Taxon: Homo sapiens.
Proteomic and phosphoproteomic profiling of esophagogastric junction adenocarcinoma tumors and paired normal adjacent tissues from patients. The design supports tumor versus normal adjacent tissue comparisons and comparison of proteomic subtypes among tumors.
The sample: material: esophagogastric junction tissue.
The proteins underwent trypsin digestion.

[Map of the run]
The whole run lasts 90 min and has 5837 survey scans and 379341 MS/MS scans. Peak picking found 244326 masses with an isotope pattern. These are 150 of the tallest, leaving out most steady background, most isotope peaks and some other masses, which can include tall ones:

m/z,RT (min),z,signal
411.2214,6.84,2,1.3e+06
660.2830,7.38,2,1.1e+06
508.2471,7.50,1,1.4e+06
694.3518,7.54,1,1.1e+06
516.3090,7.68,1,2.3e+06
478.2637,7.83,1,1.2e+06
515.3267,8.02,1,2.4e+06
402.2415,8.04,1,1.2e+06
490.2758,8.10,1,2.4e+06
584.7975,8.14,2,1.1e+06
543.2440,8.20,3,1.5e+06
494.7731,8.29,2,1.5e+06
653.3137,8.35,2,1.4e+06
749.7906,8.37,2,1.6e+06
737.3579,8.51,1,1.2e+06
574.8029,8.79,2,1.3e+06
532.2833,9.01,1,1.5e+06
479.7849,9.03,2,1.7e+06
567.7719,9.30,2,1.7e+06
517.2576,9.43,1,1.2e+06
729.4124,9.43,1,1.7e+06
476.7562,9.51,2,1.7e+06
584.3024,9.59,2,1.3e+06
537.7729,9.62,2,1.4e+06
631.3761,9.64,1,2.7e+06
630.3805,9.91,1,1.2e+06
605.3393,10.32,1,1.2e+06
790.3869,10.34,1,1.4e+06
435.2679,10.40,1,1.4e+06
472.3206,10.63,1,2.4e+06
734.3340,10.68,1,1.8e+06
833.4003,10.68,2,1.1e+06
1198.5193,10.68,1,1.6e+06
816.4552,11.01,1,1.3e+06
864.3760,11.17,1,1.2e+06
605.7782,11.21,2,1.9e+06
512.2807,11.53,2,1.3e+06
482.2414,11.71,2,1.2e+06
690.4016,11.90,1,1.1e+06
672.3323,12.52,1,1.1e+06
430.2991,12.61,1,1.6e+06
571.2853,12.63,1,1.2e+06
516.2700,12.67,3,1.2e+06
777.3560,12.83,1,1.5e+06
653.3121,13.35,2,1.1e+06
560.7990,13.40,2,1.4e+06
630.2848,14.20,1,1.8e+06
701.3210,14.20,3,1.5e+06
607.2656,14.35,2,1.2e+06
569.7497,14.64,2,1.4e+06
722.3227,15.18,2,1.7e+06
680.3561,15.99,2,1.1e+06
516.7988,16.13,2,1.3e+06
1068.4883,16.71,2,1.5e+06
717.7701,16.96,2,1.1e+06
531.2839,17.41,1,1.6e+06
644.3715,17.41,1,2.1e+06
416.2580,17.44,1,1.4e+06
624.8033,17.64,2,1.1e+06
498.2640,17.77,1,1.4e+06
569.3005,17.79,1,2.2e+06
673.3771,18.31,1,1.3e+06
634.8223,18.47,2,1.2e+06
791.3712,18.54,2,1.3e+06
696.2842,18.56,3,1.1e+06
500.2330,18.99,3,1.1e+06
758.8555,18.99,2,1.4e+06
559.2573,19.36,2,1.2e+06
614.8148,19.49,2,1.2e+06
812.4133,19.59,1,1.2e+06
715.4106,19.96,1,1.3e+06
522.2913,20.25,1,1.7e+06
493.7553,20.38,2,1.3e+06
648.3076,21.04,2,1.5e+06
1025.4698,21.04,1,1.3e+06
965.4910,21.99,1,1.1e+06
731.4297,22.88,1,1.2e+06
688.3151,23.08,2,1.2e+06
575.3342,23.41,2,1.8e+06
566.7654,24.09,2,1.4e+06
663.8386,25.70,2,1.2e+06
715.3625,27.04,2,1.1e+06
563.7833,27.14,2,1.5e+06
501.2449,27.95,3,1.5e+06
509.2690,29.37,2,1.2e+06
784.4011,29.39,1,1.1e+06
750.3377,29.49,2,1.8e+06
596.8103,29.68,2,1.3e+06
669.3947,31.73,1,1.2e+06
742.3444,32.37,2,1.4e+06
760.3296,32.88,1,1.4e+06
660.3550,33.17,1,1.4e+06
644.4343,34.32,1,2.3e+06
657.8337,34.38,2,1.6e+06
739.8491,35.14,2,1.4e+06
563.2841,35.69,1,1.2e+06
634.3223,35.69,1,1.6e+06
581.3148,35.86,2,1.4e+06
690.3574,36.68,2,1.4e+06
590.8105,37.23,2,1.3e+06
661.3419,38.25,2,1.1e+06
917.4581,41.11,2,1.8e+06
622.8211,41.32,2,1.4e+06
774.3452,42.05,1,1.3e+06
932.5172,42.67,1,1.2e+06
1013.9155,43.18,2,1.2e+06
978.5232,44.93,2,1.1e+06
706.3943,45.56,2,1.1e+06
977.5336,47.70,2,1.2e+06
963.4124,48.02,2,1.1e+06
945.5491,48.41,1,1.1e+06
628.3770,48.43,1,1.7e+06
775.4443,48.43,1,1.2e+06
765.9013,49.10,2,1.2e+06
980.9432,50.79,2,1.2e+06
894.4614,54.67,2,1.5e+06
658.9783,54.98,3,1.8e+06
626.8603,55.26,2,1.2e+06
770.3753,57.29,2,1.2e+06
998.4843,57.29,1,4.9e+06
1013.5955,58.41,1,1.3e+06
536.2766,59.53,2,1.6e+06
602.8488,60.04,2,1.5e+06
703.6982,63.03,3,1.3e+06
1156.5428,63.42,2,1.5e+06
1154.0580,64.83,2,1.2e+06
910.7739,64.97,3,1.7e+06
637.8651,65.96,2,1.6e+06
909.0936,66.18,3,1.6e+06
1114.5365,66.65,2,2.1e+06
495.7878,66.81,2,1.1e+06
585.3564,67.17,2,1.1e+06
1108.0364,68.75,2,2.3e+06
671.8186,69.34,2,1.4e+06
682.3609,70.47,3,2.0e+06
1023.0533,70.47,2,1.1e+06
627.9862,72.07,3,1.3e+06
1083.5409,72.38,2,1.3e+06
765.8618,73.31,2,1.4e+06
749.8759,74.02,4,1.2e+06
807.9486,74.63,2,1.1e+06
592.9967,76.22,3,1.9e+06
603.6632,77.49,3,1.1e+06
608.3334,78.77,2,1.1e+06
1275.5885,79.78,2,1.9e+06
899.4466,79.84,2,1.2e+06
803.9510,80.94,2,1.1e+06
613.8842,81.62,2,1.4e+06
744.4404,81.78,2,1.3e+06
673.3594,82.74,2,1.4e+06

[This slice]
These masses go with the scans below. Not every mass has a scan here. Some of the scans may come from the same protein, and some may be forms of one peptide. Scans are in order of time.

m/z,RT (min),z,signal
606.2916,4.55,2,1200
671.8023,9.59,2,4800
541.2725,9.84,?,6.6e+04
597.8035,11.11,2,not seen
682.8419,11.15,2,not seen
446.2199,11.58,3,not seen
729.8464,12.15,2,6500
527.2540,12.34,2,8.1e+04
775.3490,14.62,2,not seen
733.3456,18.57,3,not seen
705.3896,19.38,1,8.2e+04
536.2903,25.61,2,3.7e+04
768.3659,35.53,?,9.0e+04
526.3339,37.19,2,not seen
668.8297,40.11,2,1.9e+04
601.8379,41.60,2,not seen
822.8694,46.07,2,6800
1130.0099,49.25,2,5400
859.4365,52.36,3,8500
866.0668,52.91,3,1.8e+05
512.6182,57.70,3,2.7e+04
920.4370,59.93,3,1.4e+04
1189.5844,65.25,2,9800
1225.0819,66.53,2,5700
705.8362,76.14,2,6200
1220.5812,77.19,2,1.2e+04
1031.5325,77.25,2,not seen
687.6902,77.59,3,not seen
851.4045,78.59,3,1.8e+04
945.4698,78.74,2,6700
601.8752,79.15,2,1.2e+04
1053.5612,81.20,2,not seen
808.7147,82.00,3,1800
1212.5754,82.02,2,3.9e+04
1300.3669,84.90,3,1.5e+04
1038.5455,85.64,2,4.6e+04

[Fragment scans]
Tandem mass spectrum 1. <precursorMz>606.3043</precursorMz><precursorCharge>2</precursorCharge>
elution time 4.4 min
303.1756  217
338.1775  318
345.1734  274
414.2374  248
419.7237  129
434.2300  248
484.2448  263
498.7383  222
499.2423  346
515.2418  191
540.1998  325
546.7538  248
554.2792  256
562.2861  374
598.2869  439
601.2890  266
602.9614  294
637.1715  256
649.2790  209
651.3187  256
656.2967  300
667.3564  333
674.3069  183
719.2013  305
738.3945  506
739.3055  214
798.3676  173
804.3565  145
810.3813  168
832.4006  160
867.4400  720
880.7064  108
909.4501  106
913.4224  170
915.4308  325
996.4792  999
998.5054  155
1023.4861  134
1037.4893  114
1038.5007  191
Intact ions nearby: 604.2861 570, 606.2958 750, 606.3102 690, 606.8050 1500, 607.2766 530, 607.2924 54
Peak annotations: y2+ = 303.1756; b3+ = 345.1734; y7++ = 434.2300; y8++ = 498.7383; y9-NH3++ = 554.2792; b6-NH3+ = 656.2967; y5+ = 667.3564; y6+ = 738.3945; b7+ = 810.3813; y7+ = 867.4400; b8+ = 909.4501; y8+ = 996.4792; b9+ = 1037.4893
Proposed peptide: SKEEAQHVQR [near certain]
From: Complement component C1q receptor (CD93, Q9NPY3)

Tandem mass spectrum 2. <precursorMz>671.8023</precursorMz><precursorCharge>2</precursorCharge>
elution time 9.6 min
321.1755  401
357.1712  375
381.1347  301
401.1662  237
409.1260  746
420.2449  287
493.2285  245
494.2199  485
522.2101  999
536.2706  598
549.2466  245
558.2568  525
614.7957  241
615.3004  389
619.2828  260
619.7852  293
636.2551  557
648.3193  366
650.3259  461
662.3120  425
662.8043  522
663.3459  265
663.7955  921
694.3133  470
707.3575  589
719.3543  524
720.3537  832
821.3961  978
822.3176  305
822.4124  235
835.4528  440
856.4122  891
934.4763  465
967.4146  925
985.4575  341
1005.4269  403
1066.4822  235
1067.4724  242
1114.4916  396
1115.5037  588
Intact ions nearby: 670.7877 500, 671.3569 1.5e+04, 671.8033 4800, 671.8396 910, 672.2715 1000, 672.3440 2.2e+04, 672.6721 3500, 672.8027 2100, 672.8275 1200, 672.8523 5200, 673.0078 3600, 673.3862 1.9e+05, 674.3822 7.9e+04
Peak annotations: y3+ = 321.1755; a3+ = 381.1347; b3+ = 409.1260; y4+ = 420.2449; b4+ = 522.2101; y10++ = 536.2706; y6-NH3+ = 619.2828; b5+ = 636.2551; p-H2O++ = 662.8043; y7+ = 707.3575; y8+ = 821.3961; b7+ = 822.3176; y9+ = 934.4763
Proposed peptide: [Glu->pyro-Glu]-EC[Carbamidomethyl]HLNADTVSSK [very likely]
From: AP-2 complex subunit beta (AP2B1, P63010)

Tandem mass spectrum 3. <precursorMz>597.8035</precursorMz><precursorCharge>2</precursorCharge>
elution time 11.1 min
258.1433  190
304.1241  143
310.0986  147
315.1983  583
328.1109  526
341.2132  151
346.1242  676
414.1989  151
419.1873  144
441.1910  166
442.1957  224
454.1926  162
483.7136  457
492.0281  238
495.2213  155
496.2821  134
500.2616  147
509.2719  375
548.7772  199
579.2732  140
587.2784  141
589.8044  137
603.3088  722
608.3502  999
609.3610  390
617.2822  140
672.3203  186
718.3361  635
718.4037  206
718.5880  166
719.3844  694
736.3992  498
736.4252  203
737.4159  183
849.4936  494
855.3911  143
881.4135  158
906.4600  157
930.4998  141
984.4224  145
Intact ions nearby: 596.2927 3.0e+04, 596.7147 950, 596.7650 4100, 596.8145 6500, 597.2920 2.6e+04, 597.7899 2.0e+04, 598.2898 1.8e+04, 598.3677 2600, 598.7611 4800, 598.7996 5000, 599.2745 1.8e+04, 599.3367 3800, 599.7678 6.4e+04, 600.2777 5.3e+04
Peak annotations: y3+ = 315.1983; b3-H2O+ = 328.1109; b3+ = 346.1242; b4-H2O+ = 441.1910; b5+ = 587.2784; y6+ = 608.3502; y7-NH3+ = 719.3844; y7+ = 736.3992; y8+ = 849.4936
Proposed peptide: EDTIQVGHPAK [very likely]
From: EF-hand calcium-binding domain-containing protein 4B (CRACR2A, Q9BSW2)

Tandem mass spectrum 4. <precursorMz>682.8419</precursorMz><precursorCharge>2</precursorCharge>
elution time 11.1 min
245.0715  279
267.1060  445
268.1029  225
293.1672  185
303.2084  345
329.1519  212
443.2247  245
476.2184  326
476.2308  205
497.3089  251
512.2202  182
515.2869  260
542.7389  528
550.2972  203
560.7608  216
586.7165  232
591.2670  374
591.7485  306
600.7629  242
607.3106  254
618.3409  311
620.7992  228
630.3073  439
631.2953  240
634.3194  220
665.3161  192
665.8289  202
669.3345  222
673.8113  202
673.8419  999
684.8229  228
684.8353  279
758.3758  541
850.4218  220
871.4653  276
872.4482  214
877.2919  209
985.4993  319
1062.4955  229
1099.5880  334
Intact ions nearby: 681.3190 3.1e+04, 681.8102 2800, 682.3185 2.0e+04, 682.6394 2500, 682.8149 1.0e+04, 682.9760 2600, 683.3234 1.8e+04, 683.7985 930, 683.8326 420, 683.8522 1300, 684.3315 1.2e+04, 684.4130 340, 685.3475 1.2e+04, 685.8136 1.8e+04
Peak annotations: b2+ = 267.1060; y2+ = 303.2084; b4-H2O+ = 476.2308; y4+ = 515.2869; b5+ = 607.3106; y5+ = 630.3073; p-H2O++ = 673.8419; y6+ = 758.3758; b7+ = 850.4218; y7+ = 871.4653; y8+ = 985.4993; b9+ = 1062.4955
Proposed peptide: EHLNIQDPDKR [near certain]
From: Spermatogenesis-defective protein 39 homolog (VIPAS39, Q9H9C1)

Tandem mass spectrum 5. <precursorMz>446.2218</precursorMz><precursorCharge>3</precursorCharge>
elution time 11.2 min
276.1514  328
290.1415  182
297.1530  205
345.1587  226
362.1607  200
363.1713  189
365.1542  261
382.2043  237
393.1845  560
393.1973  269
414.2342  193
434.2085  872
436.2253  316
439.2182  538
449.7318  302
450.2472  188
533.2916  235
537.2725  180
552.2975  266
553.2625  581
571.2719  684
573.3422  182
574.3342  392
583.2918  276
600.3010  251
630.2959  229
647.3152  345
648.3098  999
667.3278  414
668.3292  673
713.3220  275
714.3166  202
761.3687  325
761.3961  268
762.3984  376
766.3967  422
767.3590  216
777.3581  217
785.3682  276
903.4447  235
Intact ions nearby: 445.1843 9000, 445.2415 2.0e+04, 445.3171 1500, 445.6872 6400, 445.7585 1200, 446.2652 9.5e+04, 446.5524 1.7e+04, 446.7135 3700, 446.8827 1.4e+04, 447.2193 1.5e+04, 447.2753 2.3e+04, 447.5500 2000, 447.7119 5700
Peak annotations: y2+ = 276.1514; internal PQA = 297.1530; b3-H2O+ = 345.1587; b3+ = 363.1713; b7++ = 393.1845; b4+ = 434.2085; internal QAHV = 436.2253; y3+ = 439.2182; b8++ = 449.7318; y4+ = 552.2975; b5-H2O+ = 553.2625; b5+ = 571.2719; y10++ = 600.3010; y5+ = 667.3278; y6+ = 766.3967; b7-H2O+ = 767.3590; b7+ = 785.3682; y7+ = 903.4447
Proposed peptide: HPQAHVDIYEK [near certain]
From: NADPH:adrenodoxin oxidoreductase, mitochondrial (FDXR, P22570)

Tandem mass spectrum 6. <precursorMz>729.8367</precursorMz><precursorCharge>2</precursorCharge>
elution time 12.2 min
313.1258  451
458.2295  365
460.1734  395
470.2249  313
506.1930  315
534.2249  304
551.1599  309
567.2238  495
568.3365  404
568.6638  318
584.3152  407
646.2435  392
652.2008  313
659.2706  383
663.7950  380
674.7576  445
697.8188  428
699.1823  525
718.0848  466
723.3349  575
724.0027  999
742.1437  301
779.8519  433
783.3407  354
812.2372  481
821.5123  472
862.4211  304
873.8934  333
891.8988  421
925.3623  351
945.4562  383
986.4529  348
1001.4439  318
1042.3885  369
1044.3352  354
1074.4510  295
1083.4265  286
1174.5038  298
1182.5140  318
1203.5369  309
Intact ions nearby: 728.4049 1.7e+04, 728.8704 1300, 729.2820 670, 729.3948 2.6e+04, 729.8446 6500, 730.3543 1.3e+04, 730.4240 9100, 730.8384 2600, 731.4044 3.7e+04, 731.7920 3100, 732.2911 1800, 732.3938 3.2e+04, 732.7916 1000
Peak annotations: y4+ = 458.2295; y9+ = 945.4562; b10+ = 1001.4439; y11+ = 1203.5369
Proposed peptide: GVVEETSNNAEPGR [toss-up]
From: Bridge-like lipid transfer protein family member 1 (BLTP1, Q2LD37), if the peptide is right

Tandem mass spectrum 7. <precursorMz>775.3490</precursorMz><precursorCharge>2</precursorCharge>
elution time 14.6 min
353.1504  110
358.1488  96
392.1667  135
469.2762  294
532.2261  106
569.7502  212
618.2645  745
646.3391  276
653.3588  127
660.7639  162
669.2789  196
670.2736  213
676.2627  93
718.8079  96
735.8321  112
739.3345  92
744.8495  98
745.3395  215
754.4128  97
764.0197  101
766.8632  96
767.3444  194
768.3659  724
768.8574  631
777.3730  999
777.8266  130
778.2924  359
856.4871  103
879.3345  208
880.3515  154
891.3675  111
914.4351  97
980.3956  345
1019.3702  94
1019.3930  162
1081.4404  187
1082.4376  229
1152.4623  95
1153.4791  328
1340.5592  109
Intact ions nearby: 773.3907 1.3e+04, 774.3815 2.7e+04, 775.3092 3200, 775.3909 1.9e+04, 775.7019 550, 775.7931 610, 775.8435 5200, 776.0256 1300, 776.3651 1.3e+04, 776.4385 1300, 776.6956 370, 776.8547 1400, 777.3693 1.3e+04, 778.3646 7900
Peak annotations: y3+ = 392.1667; b5+ = 469.2762; y9-H2O++ = 532.2261; y5+ = 618.2645; b7-H2O+ = 653.3588; y12-NH3++ = 660.7639; y12++ = 669.2789; y13++ = 718.8079; b8-H2O+ = 754.4128; y6+ = 778.2924; y7+ = 879.3345; b9-H2O+ = 914.4351; y8+ = 980.3956; y9+ = 1081.4404; y9+ isotope = 1082.4376; y10+ = 1152.4623
Proposed peptide: LVGQATTTC[Carbamidomethyl]PEGC[Carbamidomethyl]R [near certain]
From: Interferon regulatory factor 8 (IRF8, Q02556)

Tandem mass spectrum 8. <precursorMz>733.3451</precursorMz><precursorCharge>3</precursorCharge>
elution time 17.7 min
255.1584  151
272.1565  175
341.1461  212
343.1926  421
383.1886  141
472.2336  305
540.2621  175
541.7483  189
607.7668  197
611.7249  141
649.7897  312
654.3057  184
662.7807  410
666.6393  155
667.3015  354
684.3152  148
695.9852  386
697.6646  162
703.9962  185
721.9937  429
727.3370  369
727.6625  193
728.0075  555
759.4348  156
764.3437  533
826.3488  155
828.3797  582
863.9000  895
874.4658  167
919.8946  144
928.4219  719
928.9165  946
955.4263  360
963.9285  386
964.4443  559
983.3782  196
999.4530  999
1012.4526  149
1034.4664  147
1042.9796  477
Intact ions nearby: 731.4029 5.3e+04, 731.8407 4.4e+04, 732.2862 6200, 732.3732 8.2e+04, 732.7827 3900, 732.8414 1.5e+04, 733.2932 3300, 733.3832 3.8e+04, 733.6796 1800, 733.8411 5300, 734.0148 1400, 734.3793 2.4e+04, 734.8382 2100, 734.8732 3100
Peak annotations: b3+ = 272.1565; b4+ = 343.1926; b5+ = 472.2336; b10++ = 541.7483; b7-NH3+ = 654.3057; b12++ = 662.7807; y19+++ = 666.6393; p-H2O+++ = 727.3370; p-NH3+++ = 727.6625; y8+ = 759.4348; y14++ = 764.3437; y15++ = 828.3797; y16++ = 863.9000; y9+ = 874.4658; y17-NH3++ = 919.8946; y17++ = 928.4219; y17++ isotope = 928.9165; y18-NH3++ = 955.4263; y18++ = 963.9285; y19++ = 999.4530; y20-NH3++ = 1034.4664; y20++ = 1042.9796
Proposed peptide: LSAAEAQNHC[Carbamidomethyl]NQN[Deamidated]GGNLATVK [very likely]
From: Complement component C1q receptor (CD93, Q9NPY3)

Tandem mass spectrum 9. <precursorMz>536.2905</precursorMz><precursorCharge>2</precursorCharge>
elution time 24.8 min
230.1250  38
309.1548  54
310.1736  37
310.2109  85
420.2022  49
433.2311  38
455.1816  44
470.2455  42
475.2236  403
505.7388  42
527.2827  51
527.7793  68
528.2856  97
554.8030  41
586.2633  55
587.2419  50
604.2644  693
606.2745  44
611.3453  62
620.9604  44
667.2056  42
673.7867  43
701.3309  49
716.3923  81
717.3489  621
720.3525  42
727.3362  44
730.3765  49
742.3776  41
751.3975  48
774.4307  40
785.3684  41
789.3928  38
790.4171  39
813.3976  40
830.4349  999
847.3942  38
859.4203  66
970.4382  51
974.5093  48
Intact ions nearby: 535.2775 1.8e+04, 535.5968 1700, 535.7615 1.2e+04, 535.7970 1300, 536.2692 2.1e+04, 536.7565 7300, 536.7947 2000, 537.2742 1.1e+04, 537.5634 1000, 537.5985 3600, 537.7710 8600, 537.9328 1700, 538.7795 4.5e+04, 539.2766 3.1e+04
Peak annotations: y4+ = 475.2236; p-H2O++ = 527.2827; p-NH3++ = 527.7793; y5-H2O+ = 586.2633; y5-NH3+ = 587.2419; y5+ = 604.2644; y6+ = 717.3489; y7-NH3+ = 813.3976; y7+ = 830.4349
Proposed peptide: QIIIEANDR [near certain]
From: Spermatogenesis-defective protein 39 homolog (VIPAS39, Q9H9C1)

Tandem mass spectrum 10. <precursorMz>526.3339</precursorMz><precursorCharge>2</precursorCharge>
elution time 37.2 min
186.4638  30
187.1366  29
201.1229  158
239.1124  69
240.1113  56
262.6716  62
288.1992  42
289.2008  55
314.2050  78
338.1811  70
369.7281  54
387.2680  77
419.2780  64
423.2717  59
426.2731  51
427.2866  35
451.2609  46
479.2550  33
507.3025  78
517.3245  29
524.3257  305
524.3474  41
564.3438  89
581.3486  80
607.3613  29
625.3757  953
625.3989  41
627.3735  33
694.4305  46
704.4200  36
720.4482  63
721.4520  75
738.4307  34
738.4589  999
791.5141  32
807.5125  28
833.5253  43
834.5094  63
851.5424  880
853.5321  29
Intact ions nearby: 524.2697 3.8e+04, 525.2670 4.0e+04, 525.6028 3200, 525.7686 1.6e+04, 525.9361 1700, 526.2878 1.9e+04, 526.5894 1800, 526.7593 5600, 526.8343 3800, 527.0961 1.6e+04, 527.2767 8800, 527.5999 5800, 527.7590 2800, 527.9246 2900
Peak annotations: b2+ = 201.1229; internal TH = 239.1124; y4++ = 262.6716; y2+ = 288.1992; b3+ = 314.2050; internal THV = 338.1811; y6++ = 369.7281; y3+ = 387.2680; y7++ = 426.2731; b4+ = 427.2866; internal LTHV = 451.2609; y4-NH3+ = 507.3025; p-H2O++ = 517.3245; y4+ = 524.3257; y5-H2O+ = 607.3613; y5+ = 625.3757; y6-H2O+ = 720.4482; y6+ = 738.4589; y7-H2O+ = 833.5253; y7-NH3+ = 834.5094; y7+ = 851.5424
Proposed peptide: SIILTHVIR [near certain]
From: Engulfment and cell motility protein 1 (ELMO1, Q92556)

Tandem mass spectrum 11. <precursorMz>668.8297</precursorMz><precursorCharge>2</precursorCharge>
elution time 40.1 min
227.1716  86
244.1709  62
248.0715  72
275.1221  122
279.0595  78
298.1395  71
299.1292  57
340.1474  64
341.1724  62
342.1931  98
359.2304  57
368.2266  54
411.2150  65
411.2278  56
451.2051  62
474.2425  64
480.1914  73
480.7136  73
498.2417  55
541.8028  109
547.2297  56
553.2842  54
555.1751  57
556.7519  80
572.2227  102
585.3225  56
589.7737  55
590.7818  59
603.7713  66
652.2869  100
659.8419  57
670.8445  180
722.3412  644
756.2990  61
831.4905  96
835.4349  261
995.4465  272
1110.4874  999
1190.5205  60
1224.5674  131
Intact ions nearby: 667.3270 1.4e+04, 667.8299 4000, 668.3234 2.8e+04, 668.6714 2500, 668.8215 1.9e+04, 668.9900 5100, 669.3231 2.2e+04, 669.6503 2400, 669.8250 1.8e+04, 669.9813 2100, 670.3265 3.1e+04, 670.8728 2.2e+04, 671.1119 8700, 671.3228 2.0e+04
Peak annotations: b2+ = 227.1716; y8++ = 498.2417; y9-NH3++ = 547.2297; y10-NH3++ = 603.7713; y6+ = 722.3412; y7+ = 835.4349; y8+ = 995.4465; y9+ = 1110.4874
Proposed peptide: ILDC[Carbamidomethyl]LSNYNPK [likely]
From: AP-2 complex subunit beta (AP2B1, P63010), if the peptide is right

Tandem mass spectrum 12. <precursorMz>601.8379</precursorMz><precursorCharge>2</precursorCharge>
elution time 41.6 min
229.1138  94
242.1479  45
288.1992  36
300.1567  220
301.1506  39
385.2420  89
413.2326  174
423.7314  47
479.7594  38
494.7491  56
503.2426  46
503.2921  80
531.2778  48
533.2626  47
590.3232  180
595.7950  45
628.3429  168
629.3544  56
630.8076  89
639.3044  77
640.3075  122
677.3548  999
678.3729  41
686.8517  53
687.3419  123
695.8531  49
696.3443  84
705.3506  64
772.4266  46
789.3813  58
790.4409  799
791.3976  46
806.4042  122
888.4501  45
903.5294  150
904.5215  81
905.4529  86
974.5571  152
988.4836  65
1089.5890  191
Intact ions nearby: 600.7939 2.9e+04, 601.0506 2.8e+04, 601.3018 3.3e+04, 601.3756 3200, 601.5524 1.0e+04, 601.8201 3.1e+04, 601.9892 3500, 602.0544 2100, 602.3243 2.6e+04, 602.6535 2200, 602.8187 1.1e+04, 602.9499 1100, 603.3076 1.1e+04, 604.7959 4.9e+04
Peak annotations: b2+ = 229.1138; internal QI = 242.1479; y2+ = 288.1992; b3+ = 300.1567; a4+ = 385.2420; b4+ = 413.2326; y4+ = 503.2921; y5+ = 590.3232; y6+ = 677.3548; y7-H2O+ = 772.4266; y7+ = 790.4409; y8+ = 903.5294; y9+ = 974.5571; y10+ = 1089.5890
Proposed peptide: IDALLSSSQIR [near certain]
From: Spermatogenesis-defective protein 39 homolog (VIPAS39, Q9H9C1)

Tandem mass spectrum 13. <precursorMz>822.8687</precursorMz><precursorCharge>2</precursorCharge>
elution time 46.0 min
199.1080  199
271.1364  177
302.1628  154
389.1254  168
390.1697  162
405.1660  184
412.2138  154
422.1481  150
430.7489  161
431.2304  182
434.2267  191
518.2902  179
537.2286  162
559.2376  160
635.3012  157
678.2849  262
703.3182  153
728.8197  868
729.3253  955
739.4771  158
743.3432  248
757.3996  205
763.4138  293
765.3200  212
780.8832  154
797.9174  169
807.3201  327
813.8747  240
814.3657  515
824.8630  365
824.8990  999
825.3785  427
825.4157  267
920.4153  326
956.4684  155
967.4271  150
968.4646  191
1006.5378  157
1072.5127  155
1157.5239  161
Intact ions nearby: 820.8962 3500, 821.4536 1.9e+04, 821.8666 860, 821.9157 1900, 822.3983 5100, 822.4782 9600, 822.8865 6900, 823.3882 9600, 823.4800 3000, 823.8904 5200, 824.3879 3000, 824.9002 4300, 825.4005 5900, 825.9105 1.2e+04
Peak annotations: internal PEYF = 537.2286; y6+ = 678.2849; y12++ = 728.8197; y12++ isotope = 729.3253; y7+ = 807.3201; p-H2O++ = 813.8747; p-NH3++ = 814.3657; y8+ = 920.4153; b8+ = 967.4271
Proposed peptide: STPEYFLEAC[Carbamidomethyl]ADNK [very likely]
From: Splicing factor Cactin (CACTIN, Q8WUQ7)

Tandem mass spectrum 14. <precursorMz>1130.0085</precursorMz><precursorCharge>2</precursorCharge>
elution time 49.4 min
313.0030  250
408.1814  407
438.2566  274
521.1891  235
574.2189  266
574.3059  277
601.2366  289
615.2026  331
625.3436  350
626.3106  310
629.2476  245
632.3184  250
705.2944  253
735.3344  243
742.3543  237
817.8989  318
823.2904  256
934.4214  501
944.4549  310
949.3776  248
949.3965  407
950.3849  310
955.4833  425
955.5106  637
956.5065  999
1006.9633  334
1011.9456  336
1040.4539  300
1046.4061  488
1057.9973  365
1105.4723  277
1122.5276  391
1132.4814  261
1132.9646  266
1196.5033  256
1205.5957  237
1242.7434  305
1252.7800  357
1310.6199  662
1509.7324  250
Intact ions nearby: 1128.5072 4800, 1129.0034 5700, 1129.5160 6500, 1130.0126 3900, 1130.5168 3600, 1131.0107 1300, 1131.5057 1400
Peak annotations: b7-H2O+ = 601.2366; b10+ = 949.3776; y8+ = 955.5106; y11+ = 1310.6199; y13+ = 1509.7324
Proposed peptide: SC[Carbamidomethyl]GAGSVMQAPEEPPPDQVFR [toss-up]
From: Interferon regulatory factor 8 (IRF8, Q02556), if the peptide is right

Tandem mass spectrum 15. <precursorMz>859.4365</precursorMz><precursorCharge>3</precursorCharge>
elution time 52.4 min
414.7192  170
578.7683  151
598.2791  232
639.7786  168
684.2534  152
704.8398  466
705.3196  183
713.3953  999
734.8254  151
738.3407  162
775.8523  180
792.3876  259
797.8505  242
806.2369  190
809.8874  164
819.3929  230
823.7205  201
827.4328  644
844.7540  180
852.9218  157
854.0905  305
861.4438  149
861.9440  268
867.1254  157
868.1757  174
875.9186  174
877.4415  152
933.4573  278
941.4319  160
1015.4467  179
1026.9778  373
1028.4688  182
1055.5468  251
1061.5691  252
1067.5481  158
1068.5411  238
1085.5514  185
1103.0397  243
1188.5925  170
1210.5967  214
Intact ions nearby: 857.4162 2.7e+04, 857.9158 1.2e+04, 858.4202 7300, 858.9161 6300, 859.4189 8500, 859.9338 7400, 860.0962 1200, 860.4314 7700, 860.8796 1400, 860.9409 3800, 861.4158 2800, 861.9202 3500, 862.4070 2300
Peak annotations: b12-NH3++ = 639.7786; b13++ = 704.8398; y6+ = 713.3953; b15-H2O++ = 809.8874; y7+ = 827.4328; y9+ = 1055.5468; y21++ = 1188.5925
Proposed peptide: LSEISESHPNSNLLDLNPQNINK [very likely]
From: AP-2 complex subunit beta (AP2B1, P63010)

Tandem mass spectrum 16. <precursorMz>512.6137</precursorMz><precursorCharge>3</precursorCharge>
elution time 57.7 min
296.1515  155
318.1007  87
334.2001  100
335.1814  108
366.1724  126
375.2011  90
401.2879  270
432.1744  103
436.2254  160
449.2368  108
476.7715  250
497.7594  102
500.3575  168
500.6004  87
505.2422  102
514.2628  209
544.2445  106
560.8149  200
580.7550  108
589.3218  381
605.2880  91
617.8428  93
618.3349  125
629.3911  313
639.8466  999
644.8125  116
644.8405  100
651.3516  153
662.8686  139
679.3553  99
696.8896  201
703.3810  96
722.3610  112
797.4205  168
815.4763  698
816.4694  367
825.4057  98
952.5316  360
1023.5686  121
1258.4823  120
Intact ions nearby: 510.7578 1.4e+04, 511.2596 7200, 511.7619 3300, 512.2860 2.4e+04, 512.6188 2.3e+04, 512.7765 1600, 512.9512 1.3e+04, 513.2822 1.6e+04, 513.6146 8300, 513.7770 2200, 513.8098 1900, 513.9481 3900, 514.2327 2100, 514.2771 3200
Peak annotations: y3+ = 401.2879; y7++ = 476.7715; y4+ = 500.3575; y9++ = 560.8149; y10++ = 589.3218; y5+ = 629.3911; y11++ = 639.8466; y6+ = 815.4763; y7+ = 952.5316; y8+ = 1023.5686
Proposed peptide: GSITGPAHWEVLLR [near certain]
From: Deaminated glutathione amidase (NIT1, Q86X76)

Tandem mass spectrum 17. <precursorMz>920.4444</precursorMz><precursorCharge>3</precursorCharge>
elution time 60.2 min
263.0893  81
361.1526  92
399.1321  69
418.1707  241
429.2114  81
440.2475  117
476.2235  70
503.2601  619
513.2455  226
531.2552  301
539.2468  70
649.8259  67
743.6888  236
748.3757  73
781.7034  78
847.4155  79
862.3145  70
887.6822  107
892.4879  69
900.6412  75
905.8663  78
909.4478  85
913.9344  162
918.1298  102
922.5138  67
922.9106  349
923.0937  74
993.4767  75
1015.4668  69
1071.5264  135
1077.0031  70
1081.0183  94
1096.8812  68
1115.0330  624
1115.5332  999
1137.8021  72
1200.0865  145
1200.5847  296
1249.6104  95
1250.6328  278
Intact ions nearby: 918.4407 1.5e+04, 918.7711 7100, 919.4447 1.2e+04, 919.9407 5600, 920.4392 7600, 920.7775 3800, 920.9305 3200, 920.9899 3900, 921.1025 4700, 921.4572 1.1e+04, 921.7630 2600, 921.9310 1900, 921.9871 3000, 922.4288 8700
Peak annotations: b3+ = 361.1526; b4+ = 418.1707; a5+ = 503.2601; b5-H2O+ = 513.2455; b5+ = 531.2552; y12++ = 748.3757; y15++ = 913.9344; y19++ = 1115.0330; y19++ isotope = 1115.5332; y21++ = 1200.0865; y21++ isotope = 1200.5847; y22++ = 1249.6104
Proposed peptide: TC[Carbamidomethyl]VGLPFSAEDSAHIQDHYTLLER [very likely]
From: Spermatogenesis-defective protein 39 homolog (VIPAS39, Q9H9C1)

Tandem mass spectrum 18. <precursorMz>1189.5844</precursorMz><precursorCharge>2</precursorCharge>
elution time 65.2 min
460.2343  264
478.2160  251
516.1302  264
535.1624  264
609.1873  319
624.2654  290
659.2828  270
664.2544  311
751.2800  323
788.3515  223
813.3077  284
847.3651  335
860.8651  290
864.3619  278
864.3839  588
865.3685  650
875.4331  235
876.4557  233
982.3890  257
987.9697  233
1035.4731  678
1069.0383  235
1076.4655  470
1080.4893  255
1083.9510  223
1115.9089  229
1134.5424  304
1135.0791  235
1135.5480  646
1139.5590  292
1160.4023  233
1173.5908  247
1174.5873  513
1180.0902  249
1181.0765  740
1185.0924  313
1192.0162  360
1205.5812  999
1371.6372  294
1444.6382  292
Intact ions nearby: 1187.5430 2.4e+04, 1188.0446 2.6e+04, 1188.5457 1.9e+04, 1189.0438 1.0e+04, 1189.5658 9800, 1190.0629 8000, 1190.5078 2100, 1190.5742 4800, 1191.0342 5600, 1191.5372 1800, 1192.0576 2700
Peak annotations: y4+ = 460.2343; b7+ = 751.2800; b8+ = 864.3839; y8+ = 875.4331; y9+ = 1035.4731; y10+ = 1134.5424; b11+ = 1173.5908; p-NH3++ = 1181.0765; y11+ = 1205.5812
Proposed peptide: ISSSSC[Carbamidomethyl]ELPLVAVC[Carbamidomethyl]QVTSTPDK [very likely]
From: Deaminated glutathione amidase (NIT1, Q86X76)

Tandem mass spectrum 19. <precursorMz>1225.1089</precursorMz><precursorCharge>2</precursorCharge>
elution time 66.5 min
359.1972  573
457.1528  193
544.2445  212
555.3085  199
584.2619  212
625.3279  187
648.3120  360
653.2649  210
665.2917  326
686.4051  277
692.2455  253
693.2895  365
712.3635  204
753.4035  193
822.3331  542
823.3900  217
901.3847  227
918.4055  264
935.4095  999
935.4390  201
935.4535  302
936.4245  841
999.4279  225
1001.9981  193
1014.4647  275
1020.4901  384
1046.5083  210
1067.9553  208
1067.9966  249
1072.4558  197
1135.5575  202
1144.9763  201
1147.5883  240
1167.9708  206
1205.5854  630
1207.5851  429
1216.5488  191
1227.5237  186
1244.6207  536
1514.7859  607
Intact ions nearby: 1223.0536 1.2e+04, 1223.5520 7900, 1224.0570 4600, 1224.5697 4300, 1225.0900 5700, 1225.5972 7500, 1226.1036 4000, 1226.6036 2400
Against scan 18, this peptide measures about 71.05 Da heavier. Shared peaks include that scan's y11+. Shifted by that mass: that scan's b7+ to 822.3331 (b8+ here), b11+ to 1244.6207 (b12+ here).
Peak annotations: b4+ = 359.1972; y6+ = 648.3120; a7+ = 665.2917; b7+ = 693.2895; b8+ = 822.3331; b9+ = 935.4095; b10-H2O+ = 1014.4647; y11+ = 1205.5854; b12+ = 1244.6207; y14+ = 1514.7859
Proposed peptide: AISSSSC[Carbamidomethyl]ELPLVAVC[Carbamidomethyl]QVTSTPDK [very likely]
From: Deaminated glutathione amidase (NIT1, Q86X76)

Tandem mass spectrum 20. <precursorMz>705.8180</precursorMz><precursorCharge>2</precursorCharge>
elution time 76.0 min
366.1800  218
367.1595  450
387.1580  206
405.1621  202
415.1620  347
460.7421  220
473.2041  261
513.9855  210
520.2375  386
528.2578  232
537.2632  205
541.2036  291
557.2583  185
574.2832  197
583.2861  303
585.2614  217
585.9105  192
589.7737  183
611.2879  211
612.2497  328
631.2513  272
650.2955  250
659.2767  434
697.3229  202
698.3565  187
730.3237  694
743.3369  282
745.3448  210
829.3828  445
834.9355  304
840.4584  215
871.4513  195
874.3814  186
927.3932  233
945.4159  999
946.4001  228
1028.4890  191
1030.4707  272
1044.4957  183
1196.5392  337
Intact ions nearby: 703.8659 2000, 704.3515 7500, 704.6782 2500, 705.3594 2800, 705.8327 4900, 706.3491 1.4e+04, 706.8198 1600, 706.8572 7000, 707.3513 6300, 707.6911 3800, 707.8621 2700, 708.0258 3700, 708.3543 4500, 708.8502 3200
Peak annotations: y3+ = 367.1595; internal PDMA = 415.1620; y5-NH3+ = 520.2375; y5+ = 537.2632; b5-H2O+ = 541.2036; b6-H2O+ = 612.2497; y6-H2O+ = 650.2955; p-NH3++ = 697.3229; b7+ = 743.3369; b8+ = 874.3814; b9-H2O+ = 927.3932; b9+ = 945.4159; b10+ = 1044.4957
Proposed peptide: SQPDMAIMAVNSF [likely]
From: AP-2 complex subunit beta (AP2B1, P63010), if the peptide is right

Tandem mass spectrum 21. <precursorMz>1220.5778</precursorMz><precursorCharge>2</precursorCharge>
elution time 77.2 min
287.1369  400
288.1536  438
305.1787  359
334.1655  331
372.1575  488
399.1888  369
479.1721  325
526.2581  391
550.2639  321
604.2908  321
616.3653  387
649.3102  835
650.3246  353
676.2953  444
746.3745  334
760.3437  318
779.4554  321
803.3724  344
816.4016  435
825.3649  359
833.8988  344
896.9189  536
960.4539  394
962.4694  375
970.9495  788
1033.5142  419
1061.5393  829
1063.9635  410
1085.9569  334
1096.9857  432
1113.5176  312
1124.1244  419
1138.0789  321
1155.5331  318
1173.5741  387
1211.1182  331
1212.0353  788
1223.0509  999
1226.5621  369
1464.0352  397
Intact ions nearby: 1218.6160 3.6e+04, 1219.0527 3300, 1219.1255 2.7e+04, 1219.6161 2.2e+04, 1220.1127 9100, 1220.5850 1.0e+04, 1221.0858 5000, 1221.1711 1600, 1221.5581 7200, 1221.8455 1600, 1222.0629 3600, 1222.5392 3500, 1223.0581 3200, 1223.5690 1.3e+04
Peak annotations: y5+ = 616.3653; b6+ = 649.3102; b7+ = 746.3745; b9+ = 960.4539; y19++ = 1113.5176; b11+ = 1173.5741; p-NH3++ = 1212.0353
Proposed peptide: DVSSLFPDVVNC[Carbamidomethyl]M[Oxidation]QTDNLELK [very likely]
From: AP-2 complex subunit beta (AP2B1, P63010)

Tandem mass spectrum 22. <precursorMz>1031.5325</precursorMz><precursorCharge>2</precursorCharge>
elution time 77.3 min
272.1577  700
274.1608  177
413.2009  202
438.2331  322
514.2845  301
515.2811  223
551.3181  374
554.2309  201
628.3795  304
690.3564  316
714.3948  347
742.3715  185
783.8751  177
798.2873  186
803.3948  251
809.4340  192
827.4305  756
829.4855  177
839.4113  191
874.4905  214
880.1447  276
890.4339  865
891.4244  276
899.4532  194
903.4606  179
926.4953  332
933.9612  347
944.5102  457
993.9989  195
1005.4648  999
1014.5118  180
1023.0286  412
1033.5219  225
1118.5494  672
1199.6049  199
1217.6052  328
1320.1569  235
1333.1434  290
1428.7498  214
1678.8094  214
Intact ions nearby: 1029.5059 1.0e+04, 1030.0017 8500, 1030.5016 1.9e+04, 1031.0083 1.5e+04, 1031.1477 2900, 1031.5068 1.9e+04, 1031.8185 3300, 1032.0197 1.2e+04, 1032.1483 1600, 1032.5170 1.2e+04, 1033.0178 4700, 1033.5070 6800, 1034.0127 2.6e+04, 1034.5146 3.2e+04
Peak annotations: b3+ = 272.1577; y3+ = 438.2331; y4+ = 551.3181; b13-NH3++ = 690.3564; b7+ = 714.3948; y6+ = 803.3948; b8-H2O+ = 827.4305; y14++ = 839.4113; y7+ = 890.4339; b9-H2O+ = 926.4953; b9+ = 944.5102; y8+ = 1005.4648; p-NH3++ = 1023.0286; y9+ = 1118.5494; y10-H2O+ = 1199.6049; y10+ = 1217.6052
Proposed peptide: SLAILESMVLN[Deamidated]SHDLYQK [near certain]
From: Engulfment and cell motility protein 1 (ELMO1, Q92556)

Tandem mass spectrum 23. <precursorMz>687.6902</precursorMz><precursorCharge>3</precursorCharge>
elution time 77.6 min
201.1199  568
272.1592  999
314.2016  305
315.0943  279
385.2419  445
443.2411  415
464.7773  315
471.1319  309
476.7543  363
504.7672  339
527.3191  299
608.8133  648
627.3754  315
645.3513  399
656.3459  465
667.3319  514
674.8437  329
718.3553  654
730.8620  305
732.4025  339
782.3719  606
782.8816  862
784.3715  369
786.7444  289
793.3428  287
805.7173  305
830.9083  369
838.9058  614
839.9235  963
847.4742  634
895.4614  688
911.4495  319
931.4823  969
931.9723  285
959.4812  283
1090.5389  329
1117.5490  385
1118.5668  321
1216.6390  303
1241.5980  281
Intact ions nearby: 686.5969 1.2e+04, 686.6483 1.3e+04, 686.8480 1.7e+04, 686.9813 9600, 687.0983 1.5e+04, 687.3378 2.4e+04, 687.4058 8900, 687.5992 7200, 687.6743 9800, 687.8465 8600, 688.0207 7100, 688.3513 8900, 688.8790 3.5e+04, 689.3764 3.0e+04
Against scan 22, the neutral mass is about 1.00 Da lighter. Shared peaks include scan 22's b3+. Moved by the same mass, divided by the ion's charge: that scan's y9+ to 1117.5490, y14++ to 838.9058.
Peak annotations: b2+ = 201.1199; b3+ = 272.1592; b4+ = 385.2419; y10++ = 608.8133; b6+ = 627.3754; y13++ = 782.3719; y14++ = 838.9058; y15++ = 895.4614; y9+ = 1117.5490; y10+ = 1216.6390
Proposed peptide: SLAILESMVLNSHDLYQK [very likely]
From: Engulfment and cell motility protein 1 (ELMO1, Q92556)

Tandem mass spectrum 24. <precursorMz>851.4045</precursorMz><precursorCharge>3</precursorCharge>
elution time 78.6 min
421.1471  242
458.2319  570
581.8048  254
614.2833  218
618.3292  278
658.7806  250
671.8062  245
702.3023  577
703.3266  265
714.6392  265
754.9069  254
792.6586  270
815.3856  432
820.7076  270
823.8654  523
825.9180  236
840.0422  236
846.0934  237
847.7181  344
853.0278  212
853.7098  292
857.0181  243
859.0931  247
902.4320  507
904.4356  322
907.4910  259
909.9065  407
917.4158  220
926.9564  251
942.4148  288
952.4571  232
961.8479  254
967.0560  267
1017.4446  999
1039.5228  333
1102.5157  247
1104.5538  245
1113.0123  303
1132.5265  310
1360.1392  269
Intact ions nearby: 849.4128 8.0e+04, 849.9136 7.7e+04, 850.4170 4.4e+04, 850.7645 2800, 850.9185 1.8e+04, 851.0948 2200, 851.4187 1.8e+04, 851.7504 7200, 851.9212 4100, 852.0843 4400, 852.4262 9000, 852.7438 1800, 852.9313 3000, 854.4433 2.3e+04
Peak annotations: y4+ = 458.2319; y6+ = 702.3023; b12-NH3++ = 703.3266; y7+ = 815.3856; y14++ = 823.8654; y16++ = 909.9065; y9+ = 1017.4446
Proposed peptide: KYESIIATLC[Carbamidomethyl]ENLDSLDEPDAR [very likely]
From: AP-2 complex subunit beta (AP2B1, P63010)

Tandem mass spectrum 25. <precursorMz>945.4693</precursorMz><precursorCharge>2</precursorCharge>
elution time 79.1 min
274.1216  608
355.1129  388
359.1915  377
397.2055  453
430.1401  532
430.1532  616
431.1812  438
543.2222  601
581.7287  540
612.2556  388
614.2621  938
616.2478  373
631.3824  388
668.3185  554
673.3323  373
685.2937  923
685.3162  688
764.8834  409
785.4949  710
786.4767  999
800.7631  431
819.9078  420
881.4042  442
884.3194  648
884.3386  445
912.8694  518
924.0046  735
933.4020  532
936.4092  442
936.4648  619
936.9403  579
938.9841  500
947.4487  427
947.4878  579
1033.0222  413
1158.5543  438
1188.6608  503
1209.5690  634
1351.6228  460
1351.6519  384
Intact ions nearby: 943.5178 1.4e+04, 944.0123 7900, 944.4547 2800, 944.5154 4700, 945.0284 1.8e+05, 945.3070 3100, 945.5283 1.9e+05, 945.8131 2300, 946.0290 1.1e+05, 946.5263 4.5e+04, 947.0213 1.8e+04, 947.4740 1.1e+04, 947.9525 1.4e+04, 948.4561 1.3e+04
Peak annotations: b9++ = 581.7287; y8+ = 785.4949; p-H2O++ = 936.4648; p-NH3++ = 936.9403
Proposed peptide: HEYC[Carbamidomethyl]IWTDGLNALLGK [toss-up]
From: Engulfment and cell motility protein 1 (ELMO1, Q92556), if the peptide is right

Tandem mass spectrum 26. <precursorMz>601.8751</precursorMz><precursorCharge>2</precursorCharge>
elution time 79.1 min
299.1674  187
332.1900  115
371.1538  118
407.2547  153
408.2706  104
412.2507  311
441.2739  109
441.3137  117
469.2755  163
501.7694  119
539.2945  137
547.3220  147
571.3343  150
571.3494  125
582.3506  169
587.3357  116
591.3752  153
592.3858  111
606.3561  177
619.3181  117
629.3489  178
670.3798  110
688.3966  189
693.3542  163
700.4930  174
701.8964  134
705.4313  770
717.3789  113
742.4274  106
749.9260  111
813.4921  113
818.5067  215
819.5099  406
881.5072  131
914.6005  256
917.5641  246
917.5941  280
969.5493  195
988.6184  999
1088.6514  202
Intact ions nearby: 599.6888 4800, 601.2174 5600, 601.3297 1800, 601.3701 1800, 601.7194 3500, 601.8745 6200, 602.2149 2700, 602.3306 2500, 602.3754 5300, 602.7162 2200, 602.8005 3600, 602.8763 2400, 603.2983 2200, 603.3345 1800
Peak annotations: y5+ = 591.3752; y6-NH3+ = 688.3966; y6+ = 705.4313; y7+ = 818.5067; y8+ = 917.5941; y9+ = 988.6184
Proposed peptide: TIAVINALFLK [near certain]
From: Engulfment and cell motility protein 1 (ELMO1, Q92556)

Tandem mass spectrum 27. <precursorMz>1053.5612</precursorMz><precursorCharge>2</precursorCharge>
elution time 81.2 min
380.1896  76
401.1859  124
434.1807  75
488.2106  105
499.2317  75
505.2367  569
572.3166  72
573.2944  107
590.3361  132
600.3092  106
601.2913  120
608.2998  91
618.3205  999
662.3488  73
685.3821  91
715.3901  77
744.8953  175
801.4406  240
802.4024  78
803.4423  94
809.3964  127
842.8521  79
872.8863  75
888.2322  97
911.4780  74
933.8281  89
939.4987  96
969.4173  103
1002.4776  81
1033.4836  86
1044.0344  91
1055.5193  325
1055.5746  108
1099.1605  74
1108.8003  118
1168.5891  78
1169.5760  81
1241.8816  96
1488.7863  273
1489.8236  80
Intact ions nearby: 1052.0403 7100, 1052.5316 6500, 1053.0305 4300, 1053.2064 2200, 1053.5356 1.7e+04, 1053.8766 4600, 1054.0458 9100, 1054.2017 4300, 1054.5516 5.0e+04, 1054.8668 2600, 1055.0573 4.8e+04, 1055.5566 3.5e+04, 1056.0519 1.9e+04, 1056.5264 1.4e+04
Peak annotations: b5-NH3+ = 488.2106; b5+ = 505.2367; b6-H2O+ = 600.3092; b6-NH3+ = 601.2913; b6+ = 618.3205; b7+ = 715.3901; y14++ = 744.8953; y15++ = 801.4406; b8+ = 802.4024; y7+ = 809.3964; y14+ = 1488.7863
Proposed peptide: NSFGVIPSTPLAIHTPLMPN [very likely]
From: AP-2 complex subunit beta (AP2B1, P63010)

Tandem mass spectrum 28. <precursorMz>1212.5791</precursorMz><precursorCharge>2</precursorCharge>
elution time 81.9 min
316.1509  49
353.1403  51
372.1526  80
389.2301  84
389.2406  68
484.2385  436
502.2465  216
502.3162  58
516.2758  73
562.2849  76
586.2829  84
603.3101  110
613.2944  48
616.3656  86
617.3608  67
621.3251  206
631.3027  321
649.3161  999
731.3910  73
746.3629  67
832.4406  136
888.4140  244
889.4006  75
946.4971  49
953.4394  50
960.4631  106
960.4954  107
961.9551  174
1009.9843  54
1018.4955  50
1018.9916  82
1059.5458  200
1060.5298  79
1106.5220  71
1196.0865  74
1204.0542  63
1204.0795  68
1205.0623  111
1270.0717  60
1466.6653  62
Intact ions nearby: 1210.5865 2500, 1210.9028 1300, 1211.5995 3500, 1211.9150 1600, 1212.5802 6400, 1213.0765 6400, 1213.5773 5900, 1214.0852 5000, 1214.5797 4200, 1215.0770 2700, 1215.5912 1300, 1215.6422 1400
Relative to scan 21, the neutral mass is about 16.00 Da lighter. Shared peaks include that scan's b6+, b7+, b9+ and y5+.
Peak annotations: y3+ = 389.2406; b5-H2O+ = 484.2385; b5+ = 502.2465; y4+ = 502.3162; y5+ = 616.3656; a6+ = 621.3251; b6-H2O+ = 631.3027; b6+ = 649.3161; y6+ = 731.3910; b7+ = 746.3629; y7+ = 832.4406; y15++ = 888.4140; y16-NH3++ = 953.4394; b9+ = 960.4631; y8+ = 960.4954; y16++ = 961.9551; y17-NH3++ = 1009.9843; y17++ = 1018.4955; y17++ isotope = 1018.9916; b10+ = 1059.5458; p-NH3++ = 1204.0542
Proposed peptide: DVSSLFPDVVNC[Carbamidomethyl]MQTDNLELK [near certain]
From: AP-2 complex subunit beta (AP2B1, P63010)

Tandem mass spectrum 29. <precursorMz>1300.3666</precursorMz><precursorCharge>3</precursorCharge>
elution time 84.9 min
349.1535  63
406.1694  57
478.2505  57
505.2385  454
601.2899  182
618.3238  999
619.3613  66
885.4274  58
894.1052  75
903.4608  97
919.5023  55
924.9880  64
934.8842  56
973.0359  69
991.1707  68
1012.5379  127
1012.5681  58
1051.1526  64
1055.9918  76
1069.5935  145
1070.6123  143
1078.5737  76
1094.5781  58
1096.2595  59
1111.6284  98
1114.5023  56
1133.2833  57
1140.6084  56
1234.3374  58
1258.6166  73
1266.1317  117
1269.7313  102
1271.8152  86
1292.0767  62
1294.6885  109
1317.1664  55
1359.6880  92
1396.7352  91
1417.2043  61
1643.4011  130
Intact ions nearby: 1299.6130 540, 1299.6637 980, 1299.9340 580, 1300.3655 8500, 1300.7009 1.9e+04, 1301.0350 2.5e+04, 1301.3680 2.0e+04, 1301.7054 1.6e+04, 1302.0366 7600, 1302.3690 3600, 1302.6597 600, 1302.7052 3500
Peak annotations: b3+ = 349.1535; b4+ = 406.1694; b5+ = 505.2385; b6-NH3+ = 601.2899; b6+ = 618.3238; b9+ = 903.4608; y10+ = 1069.5935; b24++ = 1266.1317; y12+ = 1269.7313; p-NH3+++ = 1294.6885
Proposed peptide: NSFGVIPSTPLAIHTPLMPNQSIDVSLPLNTLGPVMK [toss-up]
From: AP-2 complex subunit beta (AP2B1, P63010), if the peptide is right

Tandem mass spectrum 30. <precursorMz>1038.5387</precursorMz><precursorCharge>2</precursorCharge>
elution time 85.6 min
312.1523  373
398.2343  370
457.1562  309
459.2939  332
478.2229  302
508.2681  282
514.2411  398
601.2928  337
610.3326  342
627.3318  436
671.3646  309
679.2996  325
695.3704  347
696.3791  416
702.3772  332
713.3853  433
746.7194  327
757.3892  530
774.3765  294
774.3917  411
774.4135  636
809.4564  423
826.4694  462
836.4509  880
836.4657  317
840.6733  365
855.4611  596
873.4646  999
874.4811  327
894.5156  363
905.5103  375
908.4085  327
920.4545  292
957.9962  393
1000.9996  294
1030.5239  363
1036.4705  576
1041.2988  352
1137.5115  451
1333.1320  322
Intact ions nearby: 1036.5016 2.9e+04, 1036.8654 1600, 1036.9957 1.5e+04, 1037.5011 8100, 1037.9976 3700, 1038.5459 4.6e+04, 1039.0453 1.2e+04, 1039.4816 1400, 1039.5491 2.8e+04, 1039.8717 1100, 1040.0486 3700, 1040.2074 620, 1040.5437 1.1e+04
Peak annotations: b7-H2O+ = 695.3704; b7+ = 713.3853; b8-NH3+ = 809.4564; b8+ = 826.4694; y8+ = 908.4085; y9+ = 1036.4705; y10+ = 1137.5115
Proposed peptide: INLDGISLLTQMVESGTER [very likely]
From: Engulfment and cell motility protein 1 (ELMO1, Q92556)

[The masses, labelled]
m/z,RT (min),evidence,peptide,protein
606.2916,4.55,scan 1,SKEEAQHVQR,CD93
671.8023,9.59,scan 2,[Glu->pyro-Glu]-EC[Carbamidomethyl]HLNADTVSSK,AP2B1
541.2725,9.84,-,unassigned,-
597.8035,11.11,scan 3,EDTIQVGHPAK,CRACR2A
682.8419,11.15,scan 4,EHLNIQDPDKR,VIPAS39
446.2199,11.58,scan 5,HPQAHVDIYEK,FDXR
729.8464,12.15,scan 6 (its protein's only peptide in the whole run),GVVEETSNNAEPGR (uncertain),"BLTP1, if the peptide is right (rests on one peptide)"
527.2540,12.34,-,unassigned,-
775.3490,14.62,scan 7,LVGQATTTC[Carbamidomethyl]PEGC[Carbamidomethyl]R,IRF8
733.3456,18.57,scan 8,LSAAEAQNHC[Carbamidomethyl]NQN[Deamidated]GGNLATVK,CD93
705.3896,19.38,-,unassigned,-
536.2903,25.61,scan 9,QIIIEANDR,VIPAS39
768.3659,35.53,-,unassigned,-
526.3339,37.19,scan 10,SIILTHVIR,ELMO1
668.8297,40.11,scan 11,ILDC[Carbamidomethyl]LSNYNPK (uncertain),"AP2B1, if the peptide is right"
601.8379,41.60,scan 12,IDALLSSSQIR,VIPAS39
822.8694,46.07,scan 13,STPEYFLEAC[Carbamidomethyl]ADNK,CACTIN
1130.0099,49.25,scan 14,SC[Carbamidomethyl]GAGSVMQAPEEPPPDQVFR (uncertain),"IRF8, if the peptide is right"
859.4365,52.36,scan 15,LSEISESHPNSNLLDLNPQNINK,AP2B1
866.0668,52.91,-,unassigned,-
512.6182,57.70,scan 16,GSITGPAHWEVLLR,NIT1
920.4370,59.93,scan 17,TC[Carbamidomethyl]VGLPFSAEDSAHIQDHYTLLER,VIPAS39
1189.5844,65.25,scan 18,ISSSSC[Carbamidomethyl]ELPLVAVC[Carbamidomethyl]QVTSTPDK,NIT1
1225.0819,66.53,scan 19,AISSSSC[Carbamidomethyl]ELPLVAVC[Carbamidomethyl]QVTSTPDK,NIT1
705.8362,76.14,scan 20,SQPDMAIMAVNSF (uncertain),"AP2B1, if the peptide is right"
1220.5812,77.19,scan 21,DVSSLFPDVVNC[Carbamidomethyl]M[Oxidation]QTDNLELK,AP2B1
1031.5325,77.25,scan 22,SLAILESMVLN[Deamidated]SHDLYQK,ELMO1
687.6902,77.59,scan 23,SLAILESMVLNSHDLYQK,ELMO1
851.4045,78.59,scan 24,KYESIIATLC[Carbamidomethyl]ENLDSLDEPDAR,AP2B1
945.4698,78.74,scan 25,HEYC[Carbamidomethyl]IWTDGLNALLGK (uncertain),"ELMO1, if the peptide is right"
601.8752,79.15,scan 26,TIAVINALFLK,ELMO1
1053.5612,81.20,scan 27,NSFGVIPSTPLAIHTPLMPN,AP2B1
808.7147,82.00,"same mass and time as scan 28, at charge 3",DVSSLFPDVVNC[Carbamidomethyl]MQTDNLELK,AP2B1
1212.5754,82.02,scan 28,DVSSLFPDVVNC[Carbamidomethyl]MQTDNLELK,AP2B1
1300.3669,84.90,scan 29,NSFGVIPSTPLAIHTPLMPNQSIDVSLPLNTLGPVMK (uncertain),"AP2B1, if the peptide is right"
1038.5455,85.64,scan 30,INLDGISLLTQMVESGTER,ELMO1

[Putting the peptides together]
- Scans 1 and 8: 2 peptides of Complement component C1q receptor (CD93, Q9NPY3). These scans cover residues 44-74 of its 652 residues.
- Scans 2, 15, 21, 24, 27 and 28: 5 peptides of AP-2 complex subunit beta (AP2B1, P63010). These scans cover residues 46-66, 184-206, 424-445, 760-779 and 856-867 of its 937 residues. Scans 11, 20 and 29 may belong here too.
- Scans 4, 9, 12 and 17: 4 peptides of Spermatogenesis-defective protein 39 homolog (VIPAS39, Q9H9C1). These scans cover residues 260-270, 276-308 and 480-490 of its 493 residues.
- Scans 10, 22, 23, 26 and 30: 4 peptides of Engulfment and cell motility protein 1 (ELMO1, Q92556). These scans cover residues 121-139, 201-218, 243-253 and 273-281 of its 727 residues. Scan 25 may belong here too.
- Scans 16, 18 and 19: 3 peptides of Deaminated glutathione amidase (NIT1, Q86X76). These scans cover residues 38-60 and 230-243 of its 327 residues.